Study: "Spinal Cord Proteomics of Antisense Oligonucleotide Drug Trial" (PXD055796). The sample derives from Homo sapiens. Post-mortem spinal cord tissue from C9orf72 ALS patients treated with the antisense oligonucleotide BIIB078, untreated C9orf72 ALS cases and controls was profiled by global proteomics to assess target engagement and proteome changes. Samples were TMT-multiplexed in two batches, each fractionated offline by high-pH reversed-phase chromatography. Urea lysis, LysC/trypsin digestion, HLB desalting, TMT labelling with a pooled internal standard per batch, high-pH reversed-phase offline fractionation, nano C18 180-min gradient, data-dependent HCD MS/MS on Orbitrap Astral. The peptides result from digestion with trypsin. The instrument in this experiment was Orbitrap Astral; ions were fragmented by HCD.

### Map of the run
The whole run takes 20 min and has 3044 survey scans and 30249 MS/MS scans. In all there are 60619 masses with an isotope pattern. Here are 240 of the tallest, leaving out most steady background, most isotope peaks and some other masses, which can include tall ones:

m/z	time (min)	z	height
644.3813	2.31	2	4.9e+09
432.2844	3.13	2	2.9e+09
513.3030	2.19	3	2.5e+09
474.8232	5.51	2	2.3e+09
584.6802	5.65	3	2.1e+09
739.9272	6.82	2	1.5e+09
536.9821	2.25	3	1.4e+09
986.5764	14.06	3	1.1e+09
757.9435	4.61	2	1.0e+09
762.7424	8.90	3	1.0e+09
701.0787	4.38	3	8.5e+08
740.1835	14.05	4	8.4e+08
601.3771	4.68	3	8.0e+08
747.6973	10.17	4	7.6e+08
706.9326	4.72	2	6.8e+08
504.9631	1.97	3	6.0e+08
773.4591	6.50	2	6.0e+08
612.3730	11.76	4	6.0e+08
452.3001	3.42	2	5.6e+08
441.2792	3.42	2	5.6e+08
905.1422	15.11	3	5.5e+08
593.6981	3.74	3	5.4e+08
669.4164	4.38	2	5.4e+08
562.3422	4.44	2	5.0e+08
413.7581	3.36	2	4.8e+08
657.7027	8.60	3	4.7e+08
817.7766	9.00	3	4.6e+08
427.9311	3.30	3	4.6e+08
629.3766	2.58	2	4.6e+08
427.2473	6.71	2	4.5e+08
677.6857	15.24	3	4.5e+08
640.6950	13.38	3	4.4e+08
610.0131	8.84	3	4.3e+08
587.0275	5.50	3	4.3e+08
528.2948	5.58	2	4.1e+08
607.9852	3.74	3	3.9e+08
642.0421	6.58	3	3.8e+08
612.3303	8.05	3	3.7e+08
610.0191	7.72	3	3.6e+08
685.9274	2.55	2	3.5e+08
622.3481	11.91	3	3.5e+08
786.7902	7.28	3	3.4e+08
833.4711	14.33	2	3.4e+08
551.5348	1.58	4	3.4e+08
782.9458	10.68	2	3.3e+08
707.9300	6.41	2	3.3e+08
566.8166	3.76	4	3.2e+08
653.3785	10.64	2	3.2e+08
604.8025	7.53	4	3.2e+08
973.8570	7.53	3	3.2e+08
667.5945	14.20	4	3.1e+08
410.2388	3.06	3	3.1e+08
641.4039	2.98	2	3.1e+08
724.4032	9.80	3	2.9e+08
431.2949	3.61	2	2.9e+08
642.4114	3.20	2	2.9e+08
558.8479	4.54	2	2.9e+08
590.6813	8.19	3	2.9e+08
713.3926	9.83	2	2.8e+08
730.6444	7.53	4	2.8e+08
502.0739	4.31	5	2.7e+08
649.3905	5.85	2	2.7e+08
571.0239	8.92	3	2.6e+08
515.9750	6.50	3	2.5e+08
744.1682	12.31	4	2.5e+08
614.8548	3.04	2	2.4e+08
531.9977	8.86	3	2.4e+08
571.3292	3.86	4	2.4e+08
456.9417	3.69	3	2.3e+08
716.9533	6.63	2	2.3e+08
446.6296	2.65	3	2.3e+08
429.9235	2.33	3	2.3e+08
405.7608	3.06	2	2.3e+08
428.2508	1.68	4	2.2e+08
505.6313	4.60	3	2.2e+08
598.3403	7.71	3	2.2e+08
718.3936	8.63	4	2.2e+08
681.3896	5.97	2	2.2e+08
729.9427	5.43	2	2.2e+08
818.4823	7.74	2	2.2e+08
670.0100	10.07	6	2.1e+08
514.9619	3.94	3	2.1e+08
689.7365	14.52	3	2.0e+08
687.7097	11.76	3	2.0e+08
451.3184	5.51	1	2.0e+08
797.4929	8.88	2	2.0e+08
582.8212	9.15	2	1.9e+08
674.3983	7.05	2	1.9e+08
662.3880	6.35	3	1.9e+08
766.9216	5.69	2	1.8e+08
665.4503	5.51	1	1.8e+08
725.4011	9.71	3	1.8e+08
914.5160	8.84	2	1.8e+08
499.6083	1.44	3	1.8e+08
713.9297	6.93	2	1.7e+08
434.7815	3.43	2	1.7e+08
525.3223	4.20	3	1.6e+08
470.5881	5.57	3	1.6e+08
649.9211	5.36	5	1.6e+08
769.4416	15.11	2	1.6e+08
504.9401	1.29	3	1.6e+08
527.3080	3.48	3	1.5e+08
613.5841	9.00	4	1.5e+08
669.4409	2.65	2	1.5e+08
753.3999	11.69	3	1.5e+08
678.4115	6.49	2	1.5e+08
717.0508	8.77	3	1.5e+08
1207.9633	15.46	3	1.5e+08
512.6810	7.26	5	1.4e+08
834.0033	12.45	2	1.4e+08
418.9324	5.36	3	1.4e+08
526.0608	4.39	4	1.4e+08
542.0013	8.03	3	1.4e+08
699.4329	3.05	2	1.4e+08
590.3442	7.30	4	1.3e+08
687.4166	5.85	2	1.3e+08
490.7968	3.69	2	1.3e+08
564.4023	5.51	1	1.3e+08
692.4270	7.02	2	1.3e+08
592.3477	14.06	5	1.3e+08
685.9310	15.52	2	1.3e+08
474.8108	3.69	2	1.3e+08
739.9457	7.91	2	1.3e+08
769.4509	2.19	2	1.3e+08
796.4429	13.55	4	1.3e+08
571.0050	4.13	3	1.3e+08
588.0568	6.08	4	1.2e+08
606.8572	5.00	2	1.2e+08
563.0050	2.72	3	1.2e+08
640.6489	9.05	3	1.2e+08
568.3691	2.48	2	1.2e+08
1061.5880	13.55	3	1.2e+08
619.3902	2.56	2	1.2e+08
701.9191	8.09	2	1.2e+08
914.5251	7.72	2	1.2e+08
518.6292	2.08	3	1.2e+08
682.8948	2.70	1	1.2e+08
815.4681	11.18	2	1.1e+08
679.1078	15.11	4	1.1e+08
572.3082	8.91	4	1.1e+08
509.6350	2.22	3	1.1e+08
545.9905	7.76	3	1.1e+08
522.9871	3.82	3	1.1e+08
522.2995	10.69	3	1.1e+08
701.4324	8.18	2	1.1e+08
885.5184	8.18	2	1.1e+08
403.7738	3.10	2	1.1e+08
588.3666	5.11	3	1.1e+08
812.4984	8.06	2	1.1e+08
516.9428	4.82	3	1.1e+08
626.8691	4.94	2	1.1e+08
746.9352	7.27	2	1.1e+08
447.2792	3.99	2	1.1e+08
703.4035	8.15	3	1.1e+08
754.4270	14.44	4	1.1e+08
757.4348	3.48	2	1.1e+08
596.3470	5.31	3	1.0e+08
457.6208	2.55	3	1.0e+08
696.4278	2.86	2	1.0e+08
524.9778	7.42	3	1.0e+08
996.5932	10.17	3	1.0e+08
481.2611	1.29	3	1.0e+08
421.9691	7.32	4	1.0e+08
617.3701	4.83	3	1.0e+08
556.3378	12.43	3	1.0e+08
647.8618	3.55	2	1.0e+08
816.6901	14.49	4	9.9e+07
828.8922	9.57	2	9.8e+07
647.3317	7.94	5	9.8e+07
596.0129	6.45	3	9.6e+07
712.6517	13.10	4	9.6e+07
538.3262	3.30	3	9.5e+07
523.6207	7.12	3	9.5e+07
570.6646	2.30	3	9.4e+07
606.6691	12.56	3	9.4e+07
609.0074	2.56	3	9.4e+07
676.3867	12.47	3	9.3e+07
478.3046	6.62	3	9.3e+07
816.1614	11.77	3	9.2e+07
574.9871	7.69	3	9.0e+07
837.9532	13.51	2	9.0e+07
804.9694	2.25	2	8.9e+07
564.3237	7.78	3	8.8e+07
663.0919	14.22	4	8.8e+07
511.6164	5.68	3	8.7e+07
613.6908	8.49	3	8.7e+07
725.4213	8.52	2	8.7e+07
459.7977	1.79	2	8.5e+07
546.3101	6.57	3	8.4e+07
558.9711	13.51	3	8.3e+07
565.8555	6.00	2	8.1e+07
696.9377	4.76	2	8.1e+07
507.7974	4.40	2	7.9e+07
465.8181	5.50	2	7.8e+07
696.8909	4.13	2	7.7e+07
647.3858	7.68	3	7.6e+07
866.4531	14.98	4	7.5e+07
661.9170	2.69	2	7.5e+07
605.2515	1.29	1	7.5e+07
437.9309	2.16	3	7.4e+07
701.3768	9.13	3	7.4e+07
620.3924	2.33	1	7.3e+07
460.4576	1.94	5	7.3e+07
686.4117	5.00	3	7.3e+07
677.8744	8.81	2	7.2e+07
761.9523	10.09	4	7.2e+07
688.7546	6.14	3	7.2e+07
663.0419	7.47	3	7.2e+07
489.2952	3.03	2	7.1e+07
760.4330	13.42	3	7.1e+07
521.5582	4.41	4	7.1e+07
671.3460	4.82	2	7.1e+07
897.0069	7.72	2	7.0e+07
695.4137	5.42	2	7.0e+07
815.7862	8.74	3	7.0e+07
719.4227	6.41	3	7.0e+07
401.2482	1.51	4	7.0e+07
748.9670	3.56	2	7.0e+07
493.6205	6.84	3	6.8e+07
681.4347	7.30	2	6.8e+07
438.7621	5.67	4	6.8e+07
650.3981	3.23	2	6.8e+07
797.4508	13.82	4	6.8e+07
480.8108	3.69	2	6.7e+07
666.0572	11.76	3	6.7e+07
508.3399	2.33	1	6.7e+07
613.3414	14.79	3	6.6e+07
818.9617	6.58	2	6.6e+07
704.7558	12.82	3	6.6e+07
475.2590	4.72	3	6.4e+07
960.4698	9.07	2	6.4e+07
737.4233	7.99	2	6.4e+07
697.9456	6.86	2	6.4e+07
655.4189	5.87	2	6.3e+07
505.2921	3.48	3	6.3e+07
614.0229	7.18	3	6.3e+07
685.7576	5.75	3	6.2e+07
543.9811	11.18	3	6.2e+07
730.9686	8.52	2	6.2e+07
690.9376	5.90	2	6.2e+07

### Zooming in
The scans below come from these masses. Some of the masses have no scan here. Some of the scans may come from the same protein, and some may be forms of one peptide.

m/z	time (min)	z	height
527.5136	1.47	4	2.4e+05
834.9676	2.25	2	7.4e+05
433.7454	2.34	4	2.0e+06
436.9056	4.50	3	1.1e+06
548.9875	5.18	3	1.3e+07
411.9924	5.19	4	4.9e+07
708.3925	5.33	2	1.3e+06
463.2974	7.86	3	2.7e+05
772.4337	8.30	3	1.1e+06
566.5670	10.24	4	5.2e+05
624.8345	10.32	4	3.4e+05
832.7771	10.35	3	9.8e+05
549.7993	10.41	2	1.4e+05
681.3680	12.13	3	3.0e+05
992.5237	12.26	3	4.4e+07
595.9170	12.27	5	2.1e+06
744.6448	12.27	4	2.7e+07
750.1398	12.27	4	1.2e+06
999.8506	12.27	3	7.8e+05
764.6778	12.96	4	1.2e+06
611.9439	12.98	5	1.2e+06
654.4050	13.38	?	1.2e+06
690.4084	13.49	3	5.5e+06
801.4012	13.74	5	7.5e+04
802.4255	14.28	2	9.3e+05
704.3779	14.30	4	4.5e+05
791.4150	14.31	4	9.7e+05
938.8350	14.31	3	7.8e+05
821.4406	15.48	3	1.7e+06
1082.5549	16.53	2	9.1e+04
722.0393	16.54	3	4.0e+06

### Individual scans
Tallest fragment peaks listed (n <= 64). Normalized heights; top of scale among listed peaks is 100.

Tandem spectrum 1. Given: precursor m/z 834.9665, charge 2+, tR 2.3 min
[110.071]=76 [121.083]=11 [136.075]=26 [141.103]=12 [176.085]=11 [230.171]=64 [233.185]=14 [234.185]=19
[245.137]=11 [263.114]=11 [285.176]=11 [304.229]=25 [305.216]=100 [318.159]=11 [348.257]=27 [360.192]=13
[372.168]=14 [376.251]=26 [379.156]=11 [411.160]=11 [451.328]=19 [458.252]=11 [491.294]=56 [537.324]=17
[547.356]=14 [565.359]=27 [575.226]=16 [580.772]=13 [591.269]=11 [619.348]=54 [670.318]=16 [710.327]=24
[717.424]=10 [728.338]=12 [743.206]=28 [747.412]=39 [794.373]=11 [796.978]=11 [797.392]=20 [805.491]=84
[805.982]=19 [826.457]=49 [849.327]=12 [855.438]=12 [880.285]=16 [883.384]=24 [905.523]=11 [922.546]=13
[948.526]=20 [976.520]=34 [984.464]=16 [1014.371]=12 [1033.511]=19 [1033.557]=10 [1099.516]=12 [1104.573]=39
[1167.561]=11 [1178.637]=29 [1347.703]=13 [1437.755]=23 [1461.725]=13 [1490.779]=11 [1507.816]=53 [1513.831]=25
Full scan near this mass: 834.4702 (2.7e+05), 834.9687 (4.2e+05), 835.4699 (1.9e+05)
Peak labels: 451.33 (y1 +K[+304.2071]), 565.36 (y2 +N), 922.55 (y5 +TQQ), 1178.64 (y7 +QQ), 491.29 (b1 +[+304.2071]-W), 619.35 (b2 +Q), 747.41 (b3 +Q), 976.52 (b5 +TQ), 1104.57 (b6 +Q), 547.36 (y2-H2O), 1033.56 (y6-NH3), 948.53 (a5), 826.46 (precursor-NH3^2), 305.22 (whole tag)
Best candidate: [+304.2071]-WQQTQQNK[+304.2071] (confidence 99%)

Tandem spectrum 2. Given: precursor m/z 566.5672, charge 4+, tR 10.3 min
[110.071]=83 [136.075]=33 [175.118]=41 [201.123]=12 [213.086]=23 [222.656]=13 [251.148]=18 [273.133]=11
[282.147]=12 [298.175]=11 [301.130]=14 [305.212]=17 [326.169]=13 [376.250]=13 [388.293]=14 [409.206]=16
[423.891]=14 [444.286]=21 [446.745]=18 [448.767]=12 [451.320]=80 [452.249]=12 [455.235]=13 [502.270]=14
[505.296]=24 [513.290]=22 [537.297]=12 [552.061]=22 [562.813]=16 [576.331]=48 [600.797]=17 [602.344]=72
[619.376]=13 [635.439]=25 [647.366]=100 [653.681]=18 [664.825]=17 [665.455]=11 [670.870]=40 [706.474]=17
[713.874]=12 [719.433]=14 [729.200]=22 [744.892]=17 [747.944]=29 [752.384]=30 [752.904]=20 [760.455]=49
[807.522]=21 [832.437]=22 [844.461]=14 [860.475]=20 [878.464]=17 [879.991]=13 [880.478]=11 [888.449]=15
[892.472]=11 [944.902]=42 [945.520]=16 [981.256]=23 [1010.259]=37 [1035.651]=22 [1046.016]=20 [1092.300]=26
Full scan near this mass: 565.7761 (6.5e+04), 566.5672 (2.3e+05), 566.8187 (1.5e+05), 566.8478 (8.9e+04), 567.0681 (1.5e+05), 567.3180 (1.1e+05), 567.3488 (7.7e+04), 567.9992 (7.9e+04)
Peak labels: 175.12 (y1 +R), 222.66 (y3^2 +LR), 602.34 (y9^2), 670.87 (y10^2 +H), 844.46 (y13^2 +AIY), 879.99 (y14^2 +A), 376.25 (b1 +[+304.2071]-A), 505.30 (b2 +E), 576.33 (b3 +A), 647.37 (b4 +A), 760.46 (b5 +I), 832.44 (y6-NH3), 945.52 (y7-NH3), 537.30 (y8-NH3^2), 619.38 (a4), 110.07 (imm. H), 136.08 (imm. Y), 305.21 (whole tag)
Best candidate: [+304.2071]-AEAAIYHLQLFEELRR (confidence 99%)

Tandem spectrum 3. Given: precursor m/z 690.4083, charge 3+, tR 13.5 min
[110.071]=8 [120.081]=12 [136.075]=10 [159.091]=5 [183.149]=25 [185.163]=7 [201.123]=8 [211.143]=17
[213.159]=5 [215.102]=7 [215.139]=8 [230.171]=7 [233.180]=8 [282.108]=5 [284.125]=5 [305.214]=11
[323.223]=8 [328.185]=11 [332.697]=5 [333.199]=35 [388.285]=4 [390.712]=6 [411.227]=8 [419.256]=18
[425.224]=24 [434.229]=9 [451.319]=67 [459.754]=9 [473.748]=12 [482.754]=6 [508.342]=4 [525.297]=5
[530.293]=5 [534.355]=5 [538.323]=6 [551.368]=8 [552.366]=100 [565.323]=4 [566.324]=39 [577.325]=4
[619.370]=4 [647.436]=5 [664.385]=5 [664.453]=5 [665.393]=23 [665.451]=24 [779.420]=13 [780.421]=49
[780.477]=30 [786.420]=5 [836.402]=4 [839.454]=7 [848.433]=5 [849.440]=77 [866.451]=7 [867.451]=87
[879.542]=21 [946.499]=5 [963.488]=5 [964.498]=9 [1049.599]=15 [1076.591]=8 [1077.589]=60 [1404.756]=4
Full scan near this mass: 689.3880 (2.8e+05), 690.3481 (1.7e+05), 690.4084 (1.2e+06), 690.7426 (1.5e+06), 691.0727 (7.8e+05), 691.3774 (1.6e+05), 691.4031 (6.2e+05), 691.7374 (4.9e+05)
Peak labels: 451.32 (y1 +K[+304.2071]), 552.37 (y2 +T), 665.45 (y3 +I), 780.48 (y4 +D), 879.54 (y5 +V), 419.26 (b1 +[+304.2071]-N), 566.32 (b2 +F), 665.39 (b3 +V), 780.42 (b4 +D), 867.45 (b5 +S), 964.50 (b6 +P), 1077.59 (b7 +I), 1404.76 (b10 +IVD), 534.36 (y2-H2O), 647.44 (y3-H2O), 849.44 (b5-H2O), 946.50 (b6-H2O), 538.32 (a2), 839.45 (a5), 1049.60 (a7), 183.15 (int(PI-CO)), 185.16 (int(IV-CO)), 211.14 (int(PI)), 213.16 (int(IV)), 215.10 (int(VD)), 215.14 (int(IT)), 328.19 (int(IVD)), 120.08 (imm. F), 305.21 (whole tag)
Best candidate: [+304.2071]-NFVDSPIIVDITK[+304.2071] (confidence 99%)

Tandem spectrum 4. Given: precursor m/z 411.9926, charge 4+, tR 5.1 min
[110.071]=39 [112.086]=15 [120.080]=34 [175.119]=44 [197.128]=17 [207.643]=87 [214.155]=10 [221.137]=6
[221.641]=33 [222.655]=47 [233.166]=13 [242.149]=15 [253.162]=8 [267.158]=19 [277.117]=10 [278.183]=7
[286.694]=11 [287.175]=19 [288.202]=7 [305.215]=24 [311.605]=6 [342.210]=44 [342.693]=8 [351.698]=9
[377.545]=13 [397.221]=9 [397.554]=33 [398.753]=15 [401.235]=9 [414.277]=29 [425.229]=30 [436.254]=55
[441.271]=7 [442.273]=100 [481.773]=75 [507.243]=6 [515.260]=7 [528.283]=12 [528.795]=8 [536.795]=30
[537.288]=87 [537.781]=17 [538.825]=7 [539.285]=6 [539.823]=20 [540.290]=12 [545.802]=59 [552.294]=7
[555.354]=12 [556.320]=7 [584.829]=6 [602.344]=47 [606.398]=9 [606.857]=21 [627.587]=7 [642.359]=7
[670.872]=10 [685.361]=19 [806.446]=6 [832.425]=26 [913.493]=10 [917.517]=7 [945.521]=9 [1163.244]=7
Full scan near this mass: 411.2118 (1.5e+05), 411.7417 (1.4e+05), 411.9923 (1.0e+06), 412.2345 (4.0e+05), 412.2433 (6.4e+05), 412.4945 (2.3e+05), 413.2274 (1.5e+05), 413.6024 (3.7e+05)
Against scan 2, the neutral mass is about 618.30 Da lighter. The peaks in common include scan 2's y1, y3^2 and y9^2.
Peak labels: 175.12 (y1 +R), 222.66 (y3^2 +LR), 287.18 (y4^2 +E), 351.70 (y5^2 +E), 425.23 (y6^2 +F), 481.77 (y7^2 +L), 545.80 (y8^2 +Q), 602.34 (y9^2 +L), 442.27 (b1 +[+304.2071]-H), 221.64 (b1^2), 555.35 (b2 +L), 278.18 (b2^2), 342.21 (b3^2 +Q), 398.75 (b4^2 +L), 556.32 (y4-NH3), 685.36 (y5-NH3), 342.69 (y5-H2O^2), 832.43 (y6-NH3), 945.52 (y7-NH3), 536.80 (y8-H2O^2), 537.29 (y8-NH3^2), 414.28 (a1), 214.16 (int(LQ-CO)), 242.15 (int(LQ)), 277.12 (int(FE)), 110.07 (imm. H), 112.09 (imm. R-NH3), 120.08 (imm. F), 305.22 (whole tag)
Best candidate: [+304.2071]-HLQLFEELRR (confidence 99%)

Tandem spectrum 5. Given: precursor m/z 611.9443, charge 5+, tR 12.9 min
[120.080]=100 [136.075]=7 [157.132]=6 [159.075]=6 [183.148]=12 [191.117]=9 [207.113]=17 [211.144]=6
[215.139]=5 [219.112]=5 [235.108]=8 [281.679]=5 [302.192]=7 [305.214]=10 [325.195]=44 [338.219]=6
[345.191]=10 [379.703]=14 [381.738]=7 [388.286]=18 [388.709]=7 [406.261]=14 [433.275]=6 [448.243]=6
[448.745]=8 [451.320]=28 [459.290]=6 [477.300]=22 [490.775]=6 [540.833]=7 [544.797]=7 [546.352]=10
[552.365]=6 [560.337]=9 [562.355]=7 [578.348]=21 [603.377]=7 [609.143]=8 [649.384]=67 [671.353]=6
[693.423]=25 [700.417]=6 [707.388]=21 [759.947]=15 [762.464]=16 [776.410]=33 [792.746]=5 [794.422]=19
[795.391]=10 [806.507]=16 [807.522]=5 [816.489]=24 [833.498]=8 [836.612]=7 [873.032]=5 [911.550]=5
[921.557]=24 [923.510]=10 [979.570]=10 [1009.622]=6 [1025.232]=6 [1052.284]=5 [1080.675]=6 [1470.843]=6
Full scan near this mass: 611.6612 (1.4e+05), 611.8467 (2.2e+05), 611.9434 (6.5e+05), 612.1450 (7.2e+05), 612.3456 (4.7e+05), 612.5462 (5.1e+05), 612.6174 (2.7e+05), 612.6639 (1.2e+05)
Peak labels: 451.32 (y1 +K[+304.2071]), 552.37 (y2 +T), 649.38 (y3 +D[-18.0106]), 325.20 (y3^2), 762.46 (y4 +L), 381.74 (y4^2), 833.50 (y5 +A), 759.95 (y11^2), 816.49 (y12^2 +L), 873.03 (y13^2 +I), 921.56 (y14^2 +P), 406.26 (b1 +[+304.2071]-T), 477.30 (b2 +A), 578.35 (b3 +T), 707.39 (b4 +E), 794.42 (b5 +S), 459.29 (b2-H2O), 560.34 (b3-H2O), 776.41 (b5-H2O), 159.08 (int(AS)), 183.15 (int(PI-CO)), 191.12 (int(FA-CO)), 207.11 (int(SF-CO)), 211.14 (int(PI)), 219.11 (int(FA)), 235.11 (int(SF)), 120.08 (imm. F), 136.08 (imm. Y), 305.21 (whole tag)
Best candidate: [+304.2071]-TATESFASDPILYRPVAVALD[-18.0106]TK[+304.2071] (confidence 85%) / [+304.2071]-TATESFASDPILYRPVAVALDT[-18.0106]K[+304.2071] (confidence 5%)
Localization is not certain.

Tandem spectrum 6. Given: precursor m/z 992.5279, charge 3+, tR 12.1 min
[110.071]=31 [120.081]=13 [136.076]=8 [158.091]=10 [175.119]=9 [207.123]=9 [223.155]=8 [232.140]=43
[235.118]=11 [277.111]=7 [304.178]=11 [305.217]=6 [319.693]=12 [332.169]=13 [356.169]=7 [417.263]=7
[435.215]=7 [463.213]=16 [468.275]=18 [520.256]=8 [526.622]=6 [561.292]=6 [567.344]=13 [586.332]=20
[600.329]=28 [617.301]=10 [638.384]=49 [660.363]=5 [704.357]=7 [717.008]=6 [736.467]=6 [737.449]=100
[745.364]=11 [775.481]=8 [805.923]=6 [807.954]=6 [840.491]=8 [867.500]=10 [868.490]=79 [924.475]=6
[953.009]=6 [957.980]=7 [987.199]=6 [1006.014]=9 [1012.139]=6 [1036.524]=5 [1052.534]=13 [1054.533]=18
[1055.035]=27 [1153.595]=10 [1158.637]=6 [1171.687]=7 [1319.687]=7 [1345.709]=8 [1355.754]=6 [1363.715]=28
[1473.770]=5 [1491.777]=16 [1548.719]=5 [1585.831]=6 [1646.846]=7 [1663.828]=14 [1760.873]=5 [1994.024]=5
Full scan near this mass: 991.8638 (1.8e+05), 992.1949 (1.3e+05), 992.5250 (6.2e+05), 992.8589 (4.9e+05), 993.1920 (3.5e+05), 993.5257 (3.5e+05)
Peak labels: 175.12 (y1 +R), 232.14 (y2 +G), 561.29 (y5 +TLD), 660.36 (y6 +V), 924.48 (y8 +YT), 1052.53 (y10 +GA), 1363.72 (y13 +PLT), 1491.78 (y14 +Q), 1663.83 (y16 +GD), 1006.01 (y19^2 +PHI), 1054.53 (y20^2 +P), 468.28 (b1 +[+304.2071]-Y), 567.34 (b2 +V), 638.38 (b3 +A), 737.45 (b4 +V), 868.49 (b5 +M), 600.33 (b8^2 +PPH), 158.09 (y1-NH3), 1345.71 (y13-H2O), 1473.77 (y14-H2O), 840.49 (a5), 207.12 (int(PH-CO)), 235.12 (int(PH)), 332.17 (int(PPH)), 463.21 (int(MPPH)), 617.30 (int(PPHIGD)), 110.07 (imm. H), 136.08 (imm. Y), 1055.04 (y20^2 iso1)
Best candidate: [+304.2071]-YVAVMPPHIGDQPLTGAYTVTLDGR (confidence 99%)

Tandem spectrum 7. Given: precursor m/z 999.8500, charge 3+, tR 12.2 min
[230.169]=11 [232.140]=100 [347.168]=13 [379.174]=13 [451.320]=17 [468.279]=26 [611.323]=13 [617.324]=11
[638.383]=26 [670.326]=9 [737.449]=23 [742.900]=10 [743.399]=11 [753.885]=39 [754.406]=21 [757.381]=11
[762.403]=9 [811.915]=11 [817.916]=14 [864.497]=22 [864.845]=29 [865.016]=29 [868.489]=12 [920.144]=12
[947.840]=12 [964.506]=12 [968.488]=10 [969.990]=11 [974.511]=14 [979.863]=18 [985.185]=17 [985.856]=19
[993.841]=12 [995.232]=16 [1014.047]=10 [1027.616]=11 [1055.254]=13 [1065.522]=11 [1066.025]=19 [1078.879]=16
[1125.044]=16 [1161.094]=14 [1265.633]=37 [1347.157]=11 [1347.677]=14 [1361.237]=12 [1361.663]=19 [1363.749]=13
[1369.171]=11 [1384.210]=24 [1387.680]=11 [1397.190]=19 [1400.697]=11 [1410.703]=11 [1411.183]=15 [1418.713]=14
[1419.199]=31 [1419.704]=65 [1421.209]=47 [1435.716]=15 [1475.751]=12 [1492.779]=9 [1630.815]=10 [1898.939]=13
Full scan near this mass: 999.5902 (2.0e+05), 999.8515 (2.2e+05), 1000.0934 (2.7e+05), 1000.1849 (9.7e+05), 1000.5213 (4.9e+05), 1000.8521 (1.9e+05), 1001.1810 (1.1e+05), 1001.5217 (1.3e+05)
Peak labels: 232.14 (y2 +GR), 347.17 (y3 +D), 968.49 (y18^2), 1065.52 (y20^2 +PP), 1265.63 (y24^2), 468.28 (b1 +[+304.2071]-Y), 638.38 (b3 +VA), 737.45 (b4 +V), 868.49 (b5 +M), 753.89 (b11^2), 817.92 (b12^2 +Q), 743.40 (y7-H2O), 964.51 (b15-H2O^2), 1161.09 (b19-NH3^2), 993.84 (precursor-H2O^3), 1066.03 (y20^2 iso1)
Best candidate: [+304.2071]-YVAVMPPHIGDQPLTGAYTVTLDGR, carrying a sodium ion in place of a proton (+21.982 Da) at an undetermined site (confidence 40%) / anything else (confidence 60%)

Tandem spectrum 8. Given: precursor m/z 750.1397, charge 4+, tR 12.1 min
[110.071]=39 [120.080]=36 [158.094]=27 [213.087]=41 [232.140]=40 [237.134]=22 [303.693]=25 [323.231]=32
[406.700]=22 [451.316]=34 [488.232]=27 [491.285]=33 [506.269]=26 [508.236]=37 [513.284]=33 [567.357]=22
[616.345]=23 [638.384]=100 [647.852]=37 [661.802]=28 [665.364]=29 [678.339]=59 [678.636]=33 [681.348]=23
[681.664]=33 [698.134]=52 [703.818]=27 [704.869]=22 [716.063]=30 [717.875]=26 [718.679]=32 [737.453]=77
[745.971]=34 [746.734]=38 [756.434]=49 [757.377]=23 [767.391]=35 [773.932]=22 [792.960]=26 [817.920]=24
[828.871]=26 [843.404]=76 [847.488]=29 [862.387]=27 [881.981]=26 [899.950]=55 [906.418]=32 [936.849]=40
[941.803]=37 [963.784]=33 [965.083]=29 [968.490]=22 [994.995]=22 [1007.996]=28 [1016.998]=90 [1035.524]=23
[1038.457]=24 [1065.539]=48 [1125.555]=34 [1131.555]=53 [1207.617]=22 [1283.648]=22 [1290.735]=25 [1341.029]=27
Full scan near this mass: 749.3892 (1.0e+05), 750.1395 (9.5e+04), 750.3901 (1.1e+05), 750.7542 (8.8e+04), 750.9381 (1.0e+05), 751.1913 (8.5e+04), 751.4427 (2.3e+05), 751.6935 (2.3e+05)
Peak labels: 232.14 (y2 +GR), 843.40 (y16^2), 899.95 (y17^2 +I), 968.49 (y18^2 +H), 1017.00 (y19^2 +P), 678.34 (y19^3), 1065.54 (y20^2 +P), 567.36 (b2 +[+304.2071]-YV), 638.38 (b3 +A), 737.45 (b4 +V), 817.92 (b12^2), 158.09 (y1-NH3), 1035.52 (y10-NH3), 1008.00 (y19-H2O^2), 110.07 (imm. H)
Best candidate: [+304.2071]-YVAVMPPHIGDQPLTGAYTVTLDGR, carrying a sodium ion in place of a proton (+21.982 Da) at an undetermined site (confidence 40%) / anything else (confidence 60%)

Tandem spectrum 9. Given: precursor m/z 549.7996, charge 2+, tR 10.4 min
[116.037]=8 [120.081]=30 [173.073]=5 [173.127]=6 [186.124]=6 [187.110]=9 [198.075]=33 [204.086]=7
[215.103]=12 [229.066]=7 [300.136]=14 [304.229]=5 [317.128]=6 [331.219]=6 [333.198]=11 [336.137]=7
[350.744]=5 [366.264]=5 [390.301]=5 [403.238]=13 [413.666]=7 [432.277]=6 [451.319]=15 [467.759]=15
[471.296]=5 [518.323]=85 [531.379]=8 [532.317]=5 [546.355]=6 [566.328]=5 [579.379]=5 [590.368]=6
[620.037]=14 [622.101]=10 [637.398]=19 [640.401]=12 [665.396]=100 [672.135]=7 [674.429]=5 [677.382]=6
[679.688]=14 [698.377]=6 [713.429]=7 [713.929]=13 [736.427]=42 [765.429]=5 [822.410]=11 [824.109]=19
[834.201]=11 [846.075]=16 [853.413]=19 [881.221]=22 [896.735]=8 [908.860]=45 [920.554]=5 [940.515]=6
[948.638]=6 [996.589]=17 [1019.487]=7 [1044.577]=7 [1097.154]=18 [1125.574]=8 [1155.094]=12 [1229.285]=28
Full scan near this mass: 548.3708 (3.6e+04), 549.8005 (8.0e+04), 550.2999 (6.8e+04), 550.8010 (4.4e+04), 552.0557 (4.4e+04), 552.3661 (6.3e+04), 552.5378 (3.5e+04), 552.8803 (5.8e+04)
Peak labels: 518.32 (b2 +[+304.2071]-VN), 665.40 (b3 +F), 736.43 (b4 +A), 215.10 (y2-NH3), 637.40 (a3), 317.13 (int(AMN)), 120.08 (imm. F)
Best candidate: [+304.2071]-VNFAMNV (confidence 60%) / anything else (confidence 40%)

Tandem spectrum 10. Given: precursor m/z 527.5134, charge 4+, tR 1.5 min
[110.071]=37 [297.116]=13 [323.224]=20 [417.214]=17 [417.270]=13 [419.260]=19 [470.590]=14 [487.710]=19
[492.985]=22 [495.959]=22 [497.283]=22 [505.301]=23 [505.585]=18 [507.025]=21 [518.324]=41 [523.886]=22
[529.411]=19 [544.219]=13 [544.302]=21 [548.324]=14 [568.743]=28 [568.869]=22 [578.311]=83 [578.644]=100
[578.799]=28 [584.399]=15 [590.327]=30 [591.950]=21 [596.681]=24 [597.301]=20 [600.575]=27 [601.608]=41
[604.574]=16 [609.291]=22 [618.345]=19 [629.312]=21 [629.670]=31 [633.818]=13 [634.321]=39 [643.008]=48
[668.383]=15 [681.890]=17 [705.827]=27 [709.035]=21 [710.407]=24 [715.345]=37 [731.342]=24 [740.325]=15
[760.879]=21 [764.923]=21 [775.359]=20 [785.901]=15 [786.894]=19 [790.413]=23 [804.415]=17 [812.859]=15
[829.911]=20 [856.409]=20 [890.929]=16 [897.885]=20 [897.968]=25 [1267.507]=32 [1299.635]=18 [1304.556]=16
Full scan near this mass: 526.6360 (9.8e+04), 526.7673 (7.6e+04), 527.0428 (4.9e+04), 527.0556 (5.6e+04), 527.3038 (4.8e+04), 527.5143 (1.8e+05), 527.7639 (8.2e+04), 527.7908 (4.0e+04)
Peak labels: none
Best candidate: not identified

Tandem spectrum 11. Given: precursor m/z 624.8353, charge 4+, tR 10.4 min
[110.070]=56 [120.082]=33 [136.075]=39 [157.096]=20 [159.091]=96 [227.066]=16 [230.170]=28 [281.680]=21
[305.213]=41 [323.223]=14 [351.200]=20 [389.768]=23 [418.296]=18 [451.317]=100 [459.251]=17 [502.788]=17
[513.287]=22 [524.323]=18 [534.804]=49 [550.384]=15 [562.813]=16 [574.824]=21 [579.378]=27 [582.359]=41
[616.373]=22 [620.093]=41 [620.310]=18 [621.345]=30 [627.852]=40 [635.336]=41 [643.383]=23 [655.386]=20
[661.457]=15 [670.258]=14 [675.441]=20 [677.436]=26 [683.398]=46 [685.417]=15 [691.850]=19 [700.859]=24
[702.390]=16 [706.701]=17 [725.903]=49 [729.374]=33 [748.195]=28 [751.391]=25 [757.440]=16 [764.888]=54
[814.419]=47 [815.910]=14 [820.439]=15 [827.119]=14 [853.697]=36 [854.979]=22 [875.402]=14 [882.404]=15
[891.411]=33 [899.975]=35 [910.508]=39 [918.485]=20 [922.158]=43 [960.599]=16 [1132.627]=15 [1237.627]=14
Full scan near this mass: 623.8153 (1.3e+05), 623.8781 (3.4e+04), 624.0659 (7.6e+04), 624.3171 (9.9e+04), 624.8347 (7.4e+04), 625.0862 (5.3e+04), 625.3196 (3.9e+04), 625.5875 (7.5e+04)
Peak labels: 451.32 (y1 +K[+304.2071]), 582.36 (y2 +M), 683.40 (y3 +T), 1132.63 (b8), 635.34 (b9^2 +H), 700.86 (b10^2 +M), 729.37 (b11^2 +G), 764.89 (b12^2 +A), 814.42 (b13^2 +V), 691.85 (b10-H2O^2), 110.07 (imm. H), 159.09 (imm. W), 305.21 (whole tag)
Best candidate: [+304.2071]-VVQDLSGEHMGAVWTMK[+304.2071] (confidence 99%)

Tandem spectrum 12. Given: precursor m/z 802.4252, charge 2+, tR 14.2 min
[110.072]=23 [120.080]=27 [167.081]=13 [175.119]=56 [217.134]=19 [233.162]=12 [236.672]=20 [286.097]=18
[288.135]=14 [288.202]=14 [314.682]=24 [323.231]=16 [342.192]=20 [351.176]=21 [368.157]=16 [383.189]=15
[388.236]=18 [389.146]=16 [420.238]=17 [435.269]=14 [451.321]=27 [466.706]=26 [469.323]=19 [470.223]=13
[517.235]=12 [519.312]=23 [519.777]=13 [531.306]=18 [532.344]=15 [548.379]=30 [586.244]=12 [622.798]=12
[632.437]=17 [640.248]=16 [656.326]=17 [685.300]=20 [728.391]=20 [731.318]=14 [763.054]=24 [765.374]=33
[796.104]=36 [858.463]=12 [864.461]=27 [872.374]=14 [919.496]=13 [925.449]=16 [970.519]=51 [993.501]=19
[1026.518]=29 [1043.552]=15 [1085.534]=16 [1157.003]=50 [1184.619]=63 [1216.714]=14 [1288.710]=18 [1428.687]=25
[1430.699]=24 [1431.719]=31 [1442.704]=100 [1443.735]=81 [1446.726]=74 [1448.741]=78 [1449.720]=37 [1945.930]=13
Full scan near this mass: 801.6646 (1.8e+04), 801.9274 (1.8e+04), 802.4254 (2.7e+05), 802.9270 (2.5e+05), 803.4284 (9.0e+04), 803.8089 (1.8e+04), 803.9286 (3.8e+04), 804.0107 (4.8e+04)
Peak labels: 175.12 (y1 +R), 288.20 (y2 +I), 435.27 (y3 +F), 970.52 (y8), 1085.53 (y9 +D), 1184.62 (y10 +V), 420.24 (b1 +[+304.2071]-D), 519.31 (b2 +V), 765.37 (b4 +DM), 864.46 (b5 +V), 993.50 (b6-H2O), 120.08 (imm. F)
Best candidate: [+304.2071]-DVDMVFASFIR (confidence 99%)

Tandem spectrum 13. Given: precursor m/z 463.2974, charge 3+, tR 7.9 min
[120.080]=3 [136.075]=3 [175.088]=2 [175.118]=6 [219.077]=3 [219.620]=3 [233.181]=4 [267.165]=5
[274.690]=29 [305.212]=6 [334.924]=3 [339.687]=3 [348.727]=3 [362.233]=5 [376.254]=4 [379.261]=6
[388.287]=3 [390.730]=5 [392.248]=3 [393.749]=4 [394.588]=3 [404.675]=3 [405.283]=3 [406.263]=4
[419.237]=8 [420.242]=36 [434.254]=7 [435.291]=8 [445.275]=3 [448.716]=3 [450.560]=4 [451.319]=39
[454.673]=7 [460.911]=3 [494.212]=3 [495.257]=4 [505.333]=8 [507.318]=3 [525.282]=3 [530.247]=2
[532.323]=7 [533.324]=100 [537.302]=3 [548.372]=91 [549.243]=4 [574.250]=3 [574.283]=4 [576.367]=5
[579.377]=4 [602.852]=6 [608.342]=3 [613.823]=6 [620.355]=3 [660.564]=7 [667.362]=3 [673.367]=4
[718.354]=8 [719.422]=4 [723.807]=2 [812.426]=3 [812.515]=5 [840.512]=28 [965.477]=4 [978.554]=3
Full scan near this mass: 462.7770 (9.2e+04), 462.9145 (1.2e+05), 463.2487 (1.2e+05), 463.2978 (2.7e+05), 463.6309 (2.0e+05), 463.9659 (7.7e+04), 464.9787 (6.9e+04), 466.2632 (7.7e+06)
Peak labels: 451.32 (y1 +K[+304.2071]), 548.37 (y2 +P), 274.69 (y2^2), 420.24 (b1 +[+304.2071]-D), 533.32 (b2 +L), 840.51 (b5 +PPL), 392.25 (a1), 505.33 (a2), 812.52 (a5), 305.21 (whole tag)
Best candidate: [+304.2071]-DLPPLPK[+304.2071] (confidence 70%) / anything else (confidence 30%)

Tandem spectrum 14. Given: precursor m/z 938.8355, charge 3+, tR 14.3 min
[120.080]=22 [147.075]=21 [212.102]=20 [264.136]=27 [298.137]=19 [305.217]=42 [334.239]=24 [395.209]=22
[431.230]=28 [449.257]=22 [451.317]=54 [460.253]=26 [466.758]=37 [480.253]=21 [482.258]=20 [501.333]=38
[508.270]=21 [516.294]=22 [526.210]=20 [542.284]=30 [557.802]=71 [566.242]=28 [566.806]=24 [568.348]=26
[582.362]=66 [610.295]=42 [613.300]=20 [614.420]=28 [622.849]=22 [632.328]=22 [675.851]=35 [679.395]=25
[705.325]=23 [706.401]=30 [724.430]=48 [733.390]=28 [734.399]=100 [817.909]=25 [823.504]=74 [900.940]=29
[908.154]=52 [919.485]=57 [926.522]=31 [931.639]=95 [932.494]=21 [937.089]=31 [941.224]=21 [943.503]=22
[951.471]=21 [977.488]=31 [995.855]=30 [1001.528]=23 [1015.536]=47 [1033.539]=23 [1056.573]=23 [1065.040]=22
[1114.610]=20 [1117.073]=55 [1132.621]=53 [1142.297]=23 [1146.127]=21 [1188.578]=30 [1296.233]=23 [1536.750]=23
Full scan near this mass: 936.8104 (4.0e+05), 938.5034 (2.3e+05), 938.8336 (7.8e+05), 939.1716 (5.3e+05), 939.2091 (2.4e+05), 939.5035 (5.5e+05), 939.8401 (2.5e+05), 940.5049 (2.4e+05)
Peak labels: 451.32 (y1 +K[+304.2071]), 582.36 (y2 +M), 724.43 (y4 +AA), 823.50 (y5 +V), 734.40 (b4), 932.49 (b6 +PT), 1033.54 (b7 +T), 1132.62 (b8 +V), 1536.75 (b12), 1117.07 (b19^2), 1015.54 (b7-H2O), 1114.61 (b8-H2O), 706.40 (a4)
Best candidate: [+304.2071]-NDLSPTTVMSEGARN[+0.9840]IVAAMK[+304.2071] (confidence 90%)

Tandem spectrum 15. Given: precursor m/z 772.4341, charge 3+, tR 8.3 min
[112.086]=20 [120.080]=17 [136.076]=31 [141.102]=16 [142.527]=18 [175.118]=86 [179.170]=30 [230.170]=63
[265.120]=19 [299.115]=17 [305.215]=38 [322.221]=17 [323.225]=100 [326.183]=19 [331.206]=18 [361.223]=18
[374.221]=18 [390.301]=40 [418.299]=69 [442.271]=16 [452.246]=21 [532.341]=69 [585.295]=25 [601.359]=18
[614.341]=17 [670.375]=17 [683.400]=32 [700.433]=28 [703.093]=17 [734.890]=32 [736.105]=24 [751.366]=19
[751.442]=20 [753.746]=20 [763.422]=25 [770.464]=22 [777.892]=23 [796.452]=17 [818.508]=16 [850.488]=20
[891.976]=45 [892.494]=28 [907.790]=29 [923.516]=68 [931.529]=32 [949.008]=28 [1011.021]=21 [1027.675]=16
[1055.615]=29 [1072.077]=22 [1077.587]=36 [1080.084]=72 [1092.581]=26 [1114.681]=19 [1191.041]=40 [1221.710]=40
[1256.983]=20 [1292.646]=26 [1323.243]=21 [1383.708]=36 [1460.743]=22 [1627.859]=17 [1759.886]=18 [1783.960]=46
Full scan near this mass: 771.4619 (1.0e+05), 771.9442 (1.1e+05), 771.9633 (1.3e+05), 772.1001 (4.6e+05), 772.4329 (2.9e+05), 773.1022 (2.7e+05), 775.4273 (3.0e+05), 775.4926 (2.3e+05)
Peak labels: none
Best candidate: not identified

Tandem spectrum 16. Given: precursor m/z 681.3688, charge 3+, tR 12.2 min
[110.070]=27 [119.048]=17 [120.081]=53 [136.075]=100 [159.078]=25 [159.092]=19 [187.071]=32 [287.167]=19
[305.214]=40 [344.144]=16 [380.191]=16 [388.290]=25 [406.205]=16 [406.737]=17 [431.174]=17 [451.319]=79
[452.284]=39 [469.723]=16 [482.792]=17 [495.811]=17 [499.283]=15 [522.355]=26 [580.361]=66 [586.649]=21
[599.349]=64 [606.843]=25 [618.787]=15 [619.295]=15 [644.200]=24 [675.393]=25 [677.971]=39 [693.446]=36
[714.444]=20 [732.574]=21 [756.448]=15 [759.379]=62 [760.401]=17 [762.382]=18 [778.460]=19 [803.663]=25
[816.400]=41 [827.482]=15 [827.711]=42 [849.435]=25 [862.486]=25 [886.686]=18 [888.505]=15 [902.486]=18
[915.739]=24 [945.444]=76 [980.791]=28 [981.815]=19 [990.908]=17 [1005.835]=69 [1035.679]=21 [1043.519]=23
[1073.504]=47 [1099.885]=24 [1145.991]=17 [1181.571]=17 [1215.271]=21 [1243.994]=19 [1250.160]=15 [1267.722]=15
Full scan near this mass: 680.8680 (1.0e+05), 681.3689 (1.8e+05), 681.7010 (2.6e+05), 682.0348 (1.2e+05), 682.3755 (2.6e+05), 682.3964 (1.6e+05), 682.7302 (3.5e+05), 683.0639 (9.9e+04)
Peak labels: 451.32 (y1 +K[+304.2071]), 580.36 (y2 +E), 693.45 (y3 +L), 452.28 (b1 +[+304.2071]-F), 599.35 (b2 +F), 759.38 (b3 +C[+57.0215]), 816.40 (b4 +G), 945.44 (b5 +E), 1073.50 (b6 +Q), 120.08 (imm. F), 136.08 (imm. Y), 305.21 (whole tag)
Best candidate: [+304.2071]-FFC[+57.0215]GEQYILEK[+304.2071] (confidence 99%)

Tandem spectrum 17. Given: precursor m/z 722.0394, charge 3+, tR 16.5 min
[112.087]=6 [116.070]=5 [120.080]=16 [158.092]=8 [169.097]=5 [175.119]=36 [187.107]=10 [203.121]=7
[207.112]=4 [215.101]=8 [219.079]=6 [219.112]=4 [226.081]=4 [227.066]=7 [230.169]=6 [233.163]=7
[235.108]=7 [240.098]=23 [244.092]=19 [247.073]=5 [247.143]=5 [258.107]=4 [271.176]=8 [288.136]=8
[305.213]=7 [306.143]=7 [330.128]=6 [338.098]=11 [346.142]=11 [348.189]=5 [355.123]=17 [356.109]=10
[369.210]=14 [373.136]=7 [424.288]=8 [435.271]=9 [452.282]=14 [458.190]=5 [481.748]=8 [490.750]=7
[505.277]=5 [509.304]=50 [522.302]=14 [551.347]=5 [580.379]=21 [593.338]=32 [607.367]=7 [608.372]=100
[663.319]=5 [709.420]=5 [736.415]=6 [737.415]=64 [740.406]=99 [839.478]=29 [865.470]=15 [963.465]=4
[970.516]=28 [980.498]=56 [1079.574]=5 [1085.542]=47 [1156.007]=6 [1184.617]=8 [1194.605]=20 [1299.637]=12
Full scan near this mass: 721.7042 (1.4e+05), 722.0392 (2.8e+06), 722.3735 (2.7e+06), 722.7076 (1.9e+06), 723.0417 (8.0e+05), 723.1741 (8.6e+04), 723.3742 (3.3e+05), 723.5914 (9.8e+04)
Relative to scan 12, the neutral mass is about 560.26 Da heavier. The peaks in common include that scan's y1, y3, y8, y9 and y10. Moved by the same mass: that scan's b1 to 980.50 (b6 here), b2 to 1079.57 (b7 here).
Peak labels: 175.12 (y1 +R), 435.27 (y3 +FI), 522.30 (y4 +S), 593.34 (y5 +A), 740.41 (y6 +F), 839.48 (y7 +V), 970.52 (y8 +M), 1085.54 (y9 +D), 1184.62 (y10 +V), 1299.64 (y11 +D), 452.28 (b1 +[+304.2071]-F), 509.30 (b2 +G), 608.37 (b3 +V), 737.42 (b4 +E), 865.47 (b5 +Q), 980.50 (b6 +D), 1079.57 (b7 +V), 1194.61 (b8 +D), 158.09 (y1-NH3), 271.18 (y2-NH3), 505.28 (y4-NH3), 963.47 (b6-NH3), 424.29 (a1), 580.38 (a3), 709.42 (a4), 187.11 (int(DV-CO)), 207.11 (int(SF-CO)), 215.10 (int(DV)), 219.08 (int(DM-CO)), 219.11 (int(FA)), 235.11 (int(SF)), 240.10 (int(EQ-H2O)), 244.09 (int(QD)), 247.07 (int(DM)), 247.14 (int(VF)), 258.11 (int(EQ)), 288.14 (int(FAS-H2O)), 306.14 (int(FAS)), 330.13 (int(DVD)), 346.14 (int(VDM)), 348.19 (int(SFI)), 355.12 (int(EQD-H2O)), 373.14 (int(EQD)), 458.19 (int(QDVD)), 112.09 (imm. R-NH3), 120.08 (imm. F), 305.21 (whole tag)
Best candidate: [+304.2071]-FGVEQDVDMVFASFIR (confidence 99%)

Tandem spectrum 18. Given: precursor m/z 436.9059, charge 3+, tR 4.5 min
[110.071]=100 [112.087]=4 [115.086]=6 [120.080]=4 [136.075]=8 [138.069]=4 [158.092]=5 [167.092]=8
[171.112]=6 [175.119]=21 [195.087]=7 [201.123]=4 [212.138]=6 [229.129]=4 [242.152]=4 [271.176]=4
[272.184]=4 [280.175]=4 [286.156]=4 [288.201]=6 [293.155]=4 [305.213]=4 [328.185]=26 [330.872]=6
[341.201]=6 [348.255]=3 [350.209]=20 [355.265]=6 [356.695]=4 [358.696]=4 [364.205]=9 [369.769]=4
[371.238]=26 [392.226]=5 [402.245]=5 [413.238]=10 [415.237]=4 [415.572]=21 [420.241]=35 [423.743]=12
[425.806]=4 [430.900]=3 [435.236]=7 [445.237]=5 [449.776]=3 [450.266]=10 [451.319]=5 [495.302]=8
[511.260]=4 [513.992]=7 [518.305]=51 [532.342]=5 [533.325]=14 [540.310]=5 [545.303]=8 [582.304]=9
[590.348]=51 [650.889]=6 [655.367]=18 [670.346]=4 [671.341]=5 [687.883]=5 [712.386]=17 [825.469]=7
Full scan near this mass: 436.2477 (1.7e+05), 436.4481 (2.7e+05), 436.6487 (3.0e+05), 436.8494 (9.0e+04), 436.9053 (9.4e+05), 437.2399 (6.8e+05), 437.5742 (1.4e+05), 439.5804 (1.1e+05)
Peak labels: 175.12 (y1 +R), 288.20 (y2 +L), 435.24 (y3 +M[+15.9949]), 582.30 (y4 +F), 445.24 (y7^2 +LGH), 420.24 (b1 +[+304.2071]-D), 533.33 (b2 +L), 590.35 (b3 +G), 364.21 (b4^2 +H), 511.26 (b6^2 +FM[+15.9949]), 158.09 (y1-NH3), 271.18 (y2-NH3), 371.24 (y3-CH4SO), 518.31 (y4-CH4SO), 655.37 (y5-CH4SO), 712.39 (y6-CH4SO), 825.47 (y7-CH4SO), 413.24 (y7-CH4SO^2), 415.57 (precursor-CH4SO^3), 430.90 (precursor-H2O^3), 167.09 (int(GH-CO)), 171.11 (int(LG)), 195.09 (int(GH)), 110.07 (imm. H), 112.09 (imm. R-NH3), 120.08 (imm. F), 305.21 (whole tag)
Best candidate: [+304.2071]-DLGHFM[+15.9949]LR (confidence 99%)

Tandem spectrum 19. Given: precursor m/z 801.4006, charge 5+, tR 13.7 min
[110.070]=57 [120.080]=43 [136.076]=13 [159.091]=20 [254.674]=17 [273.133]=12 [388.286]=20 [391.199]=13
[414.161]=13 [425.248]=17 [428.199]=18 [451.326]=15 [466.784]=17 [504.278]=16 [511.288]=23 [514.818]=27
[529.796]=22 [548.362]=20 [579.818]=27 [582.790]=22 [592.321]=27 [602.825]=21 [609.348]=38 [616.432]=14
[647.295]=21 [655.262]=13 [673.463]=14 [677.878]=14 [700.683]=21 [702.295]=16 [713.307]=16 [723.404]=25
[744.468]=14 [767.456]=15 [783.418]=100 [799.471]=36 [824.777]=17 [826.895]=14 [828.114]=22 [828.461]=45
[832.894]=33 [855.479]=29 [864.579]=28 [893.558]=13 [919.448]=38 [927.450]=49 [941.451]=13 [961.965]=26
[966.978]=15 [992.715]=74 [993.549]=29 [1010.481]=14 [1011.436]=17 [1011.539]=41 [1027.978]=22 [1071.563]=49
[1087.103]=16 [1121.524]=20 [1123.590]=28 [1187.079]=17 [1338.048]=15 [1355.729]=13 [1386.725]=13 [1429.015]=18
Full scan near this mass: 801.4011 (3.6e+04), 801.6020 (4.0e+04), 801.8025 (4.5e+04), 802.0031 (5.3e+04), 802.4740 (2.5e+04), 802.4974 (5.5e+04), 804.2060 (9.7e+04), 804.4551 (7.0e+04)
Peak labels: 504.28 (y4), 799.47 (y7 +PVV), 993.55 (y9 +GH), 677.88 (y12^2 +ITF), 783.42 (y14^2 +PN), 1010.48 (b7), 941.45 (b14^2), 1123.59 (y10-NH3), 110.07 (imm. H), 120.08 (imm. F), 136.08 (imm. Y)
Best candidate: [+304.2071]-M[+15.9949]LDSGADYLHLDVMDGHFVPNITFGHPVVESLR with an M+1 precursor (confidence 60%) / anything else (confidence 40%)

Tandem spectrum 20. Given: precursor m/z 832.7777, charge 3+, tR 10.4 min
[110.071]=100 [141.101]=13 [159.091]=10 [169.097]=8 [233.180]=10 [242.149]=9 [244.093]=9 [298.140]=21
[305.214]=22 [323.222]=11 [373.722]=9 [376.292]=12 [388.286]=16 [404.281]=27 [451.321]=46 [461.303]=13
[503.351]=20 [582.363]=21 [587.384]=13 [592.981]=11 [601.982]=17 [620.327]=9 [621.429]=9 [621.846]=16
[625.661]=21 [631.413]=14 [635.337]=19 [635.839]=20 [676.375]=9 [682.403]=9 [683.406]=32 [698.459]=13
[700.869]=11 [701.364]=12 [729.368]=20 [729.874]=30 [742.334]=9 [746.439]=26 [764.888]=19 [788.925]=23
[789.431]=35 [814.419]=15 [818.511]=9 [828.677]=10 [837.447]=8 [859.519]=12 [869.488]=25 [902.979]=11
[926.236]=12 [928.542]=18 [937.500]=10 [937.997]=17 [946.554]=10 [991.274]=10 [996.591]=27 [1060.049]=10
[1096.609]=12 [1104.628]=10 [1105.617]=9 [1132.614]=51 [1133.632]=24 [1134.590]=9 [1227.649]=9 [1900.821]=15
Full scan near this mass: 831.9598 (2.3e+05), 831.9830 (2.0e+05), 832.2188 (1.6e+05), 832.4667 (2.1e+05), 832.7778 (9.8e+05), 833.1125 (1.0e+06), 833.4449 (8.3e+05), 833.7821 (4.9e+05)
The same neutral mass as scan 11, at another charge and at about the same time. Recurring here: scan 11's b9^2, b10^2, b11^2, b12^2, b13^2, y1, y2 and y3.
Peak labels: 451.32 (y1 +K[+304.2071]), 582.36 (y2 +M), 683.41 (y3 +T), 869.49 (y4 +W), 1096.61 (y7 +GAV), 1227.65 (y8 +M), 404.28 (b1 +[+304.2071]-V), 503.35 (b2 +V), 631.41 (b3 +Q), 746.44 (b4 +D), 859.52 (b5 +L), 946.55 (b6 +S), 1132.61 (b8 +GE), 635.34 (b9^2 +H), 700.87 (b10^2 +M), 729.37 (b11^2 +G), 764.89 (b12^2 +A), 814.42 (b13^2 +V), 928.54 (b6-H2O), 376.29 (a1), 244.09 (int(QD)), 110.07 (imm. H), 159.09 (imm. W), 305.21 (whole tag), 635.84 (b9^2 iso1), 701.36 (b10^2 iso1), 729.87 (b11^2 iso1)
Best candidate: [+304.2071]-VVQDLSGEHMGAVWTMK[+304.2071] (confidence 99%)

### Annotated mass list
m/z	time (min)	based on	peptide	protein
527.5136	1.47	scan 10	no label	-
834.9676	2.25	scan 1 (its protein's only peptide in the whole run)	[+304.2071]-WQQTQQNK[+304.2071]	OTUD7A (or a close relative) (rests on one peptide)
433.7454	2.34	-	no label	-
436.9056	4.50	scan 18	[+304.2071]-DLGHFM[+15.9949]LR	BLVRB
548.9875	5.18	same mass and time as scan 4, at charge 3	[+304.2071]-HLQLFEELRR	PKM
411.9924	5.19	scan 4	[+304.2071]-HLQLFEELRR	PKM
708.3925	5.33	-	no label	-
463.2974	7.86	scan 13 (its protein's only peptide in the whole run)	[+304.2071]-DLPPLPK[+304.2071] (uncertain)	ITIH5, if the peptide is right (rests on one peptide)
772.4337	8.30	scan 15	no label	-
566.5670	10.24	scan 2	[+304.2071]-AEAAIYHLQLFEELRR	PKM
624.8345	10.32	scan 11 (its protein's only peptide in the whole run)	[+304.2071]-VVQDLSGEHMGAVWTMK[+304.2071]	WDR44 (rests on one peptide)
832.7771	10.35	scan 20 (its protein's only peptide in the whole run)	[+304.2071]-VVQDLSGEHMGAVWTMK[+304.2071]	WDR44 (rests on one peptide)
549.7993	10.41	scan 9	[+304.2071]-VNFAMNV (uncertain)	PKM, if the peptide is right
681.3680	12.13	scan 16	[+304.2071]-FFC[+57.0215]GEQYILEK[+304.2071]	CRYBG3
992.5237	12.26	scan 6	[+304.2071]-YVAVMPPHIGDQPLTGAYTVTLDGR	BLVRB
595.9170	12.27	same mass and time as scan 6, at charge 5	[+304.2071]-YVAVMPPHIGDQPLTGAYTVTLDGR	BLVRB
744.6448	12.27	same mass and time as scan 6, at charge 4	[+304.2071]-YVAVMPPHIGDQPLTGAYTVTLDGR	BLVRB
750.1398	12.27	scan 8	[+304.2071]-YVAVMPPHIGDQPLTGAYTVTLDGR with a sodium ion in place of a proton (+21.982 Da); the site is not settled (only a guess)	BLVRB, if the peptide is right
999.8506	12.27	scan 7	[+304.2071]-YVAVMPPHIGDQPLTGAYTVTLDGR plus a sodium ion in place of a proton (+21.982 Da), site not determined (only a guess)	BLVRB, if the peptide is right
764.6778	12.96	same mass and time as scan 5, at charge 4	[+304.2071]-TATESFASDPILYRPVAVALD[-18.0106]TK[+304.2071] (site uncertain)	PKM
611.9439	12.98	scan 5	[+304.2071]-TATESFASDPILYRPVAVALD[-18.0106]TK[+304.2071] (site uncertain)	PKM
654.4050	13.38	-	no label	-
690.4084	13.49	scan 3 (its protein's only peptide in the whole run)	[+304.2071]-NFVDSPIIVDITK[+304.2071]	GBA1 (rests on one peptide)
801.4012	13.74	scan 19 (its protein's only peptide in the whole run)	[+304.2071]-M[+15.9949]LDSGADYLHLDVMDGHFVPNITFGHPVVESLR with an M+1 precursor (uncertain)	RPE (or a close relative), if the peptide is right (rests on one peptide)
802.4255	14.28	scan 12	[+304.2071]-DVDMVFASFIR	PKM
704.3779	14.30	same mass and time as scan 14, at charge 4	[+304.2071]-NDLSPTTVMSEGARN[+0.9840]IVAAMK[+304.2071]	BLVRB
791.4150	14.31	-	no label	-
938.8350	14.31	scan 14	[+304.2071]-NDLSPTTVMSEGARN[+0.9840]IVAAMK[+304.2071]	BLVRB
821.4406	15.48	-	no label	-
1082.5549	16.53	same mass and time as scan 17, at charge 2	[+304.2071]-FGVEQDVDMVFASFIR	PKM
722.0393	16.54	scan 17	[+304.2071]-FGVEQDVDMVFASFIR	PKM

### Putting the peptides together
- Scans 2, 4, 5, 12 and 17: 5 peptides of Pyruvate kinase PKM (PKM, P14618). These scans cover residues 93-115, 231-246 and 385-400 of its 531 residues. Scan 9 may belong here too.
- Scans 6, 14 and 18: 3 peptides of Flavin reductase (NADPH) (BLVRB, P30043). These scans cover residues 79-99, 146-170 and 180-187 of its 206 residues. Scans 7 and 8 may belong here too.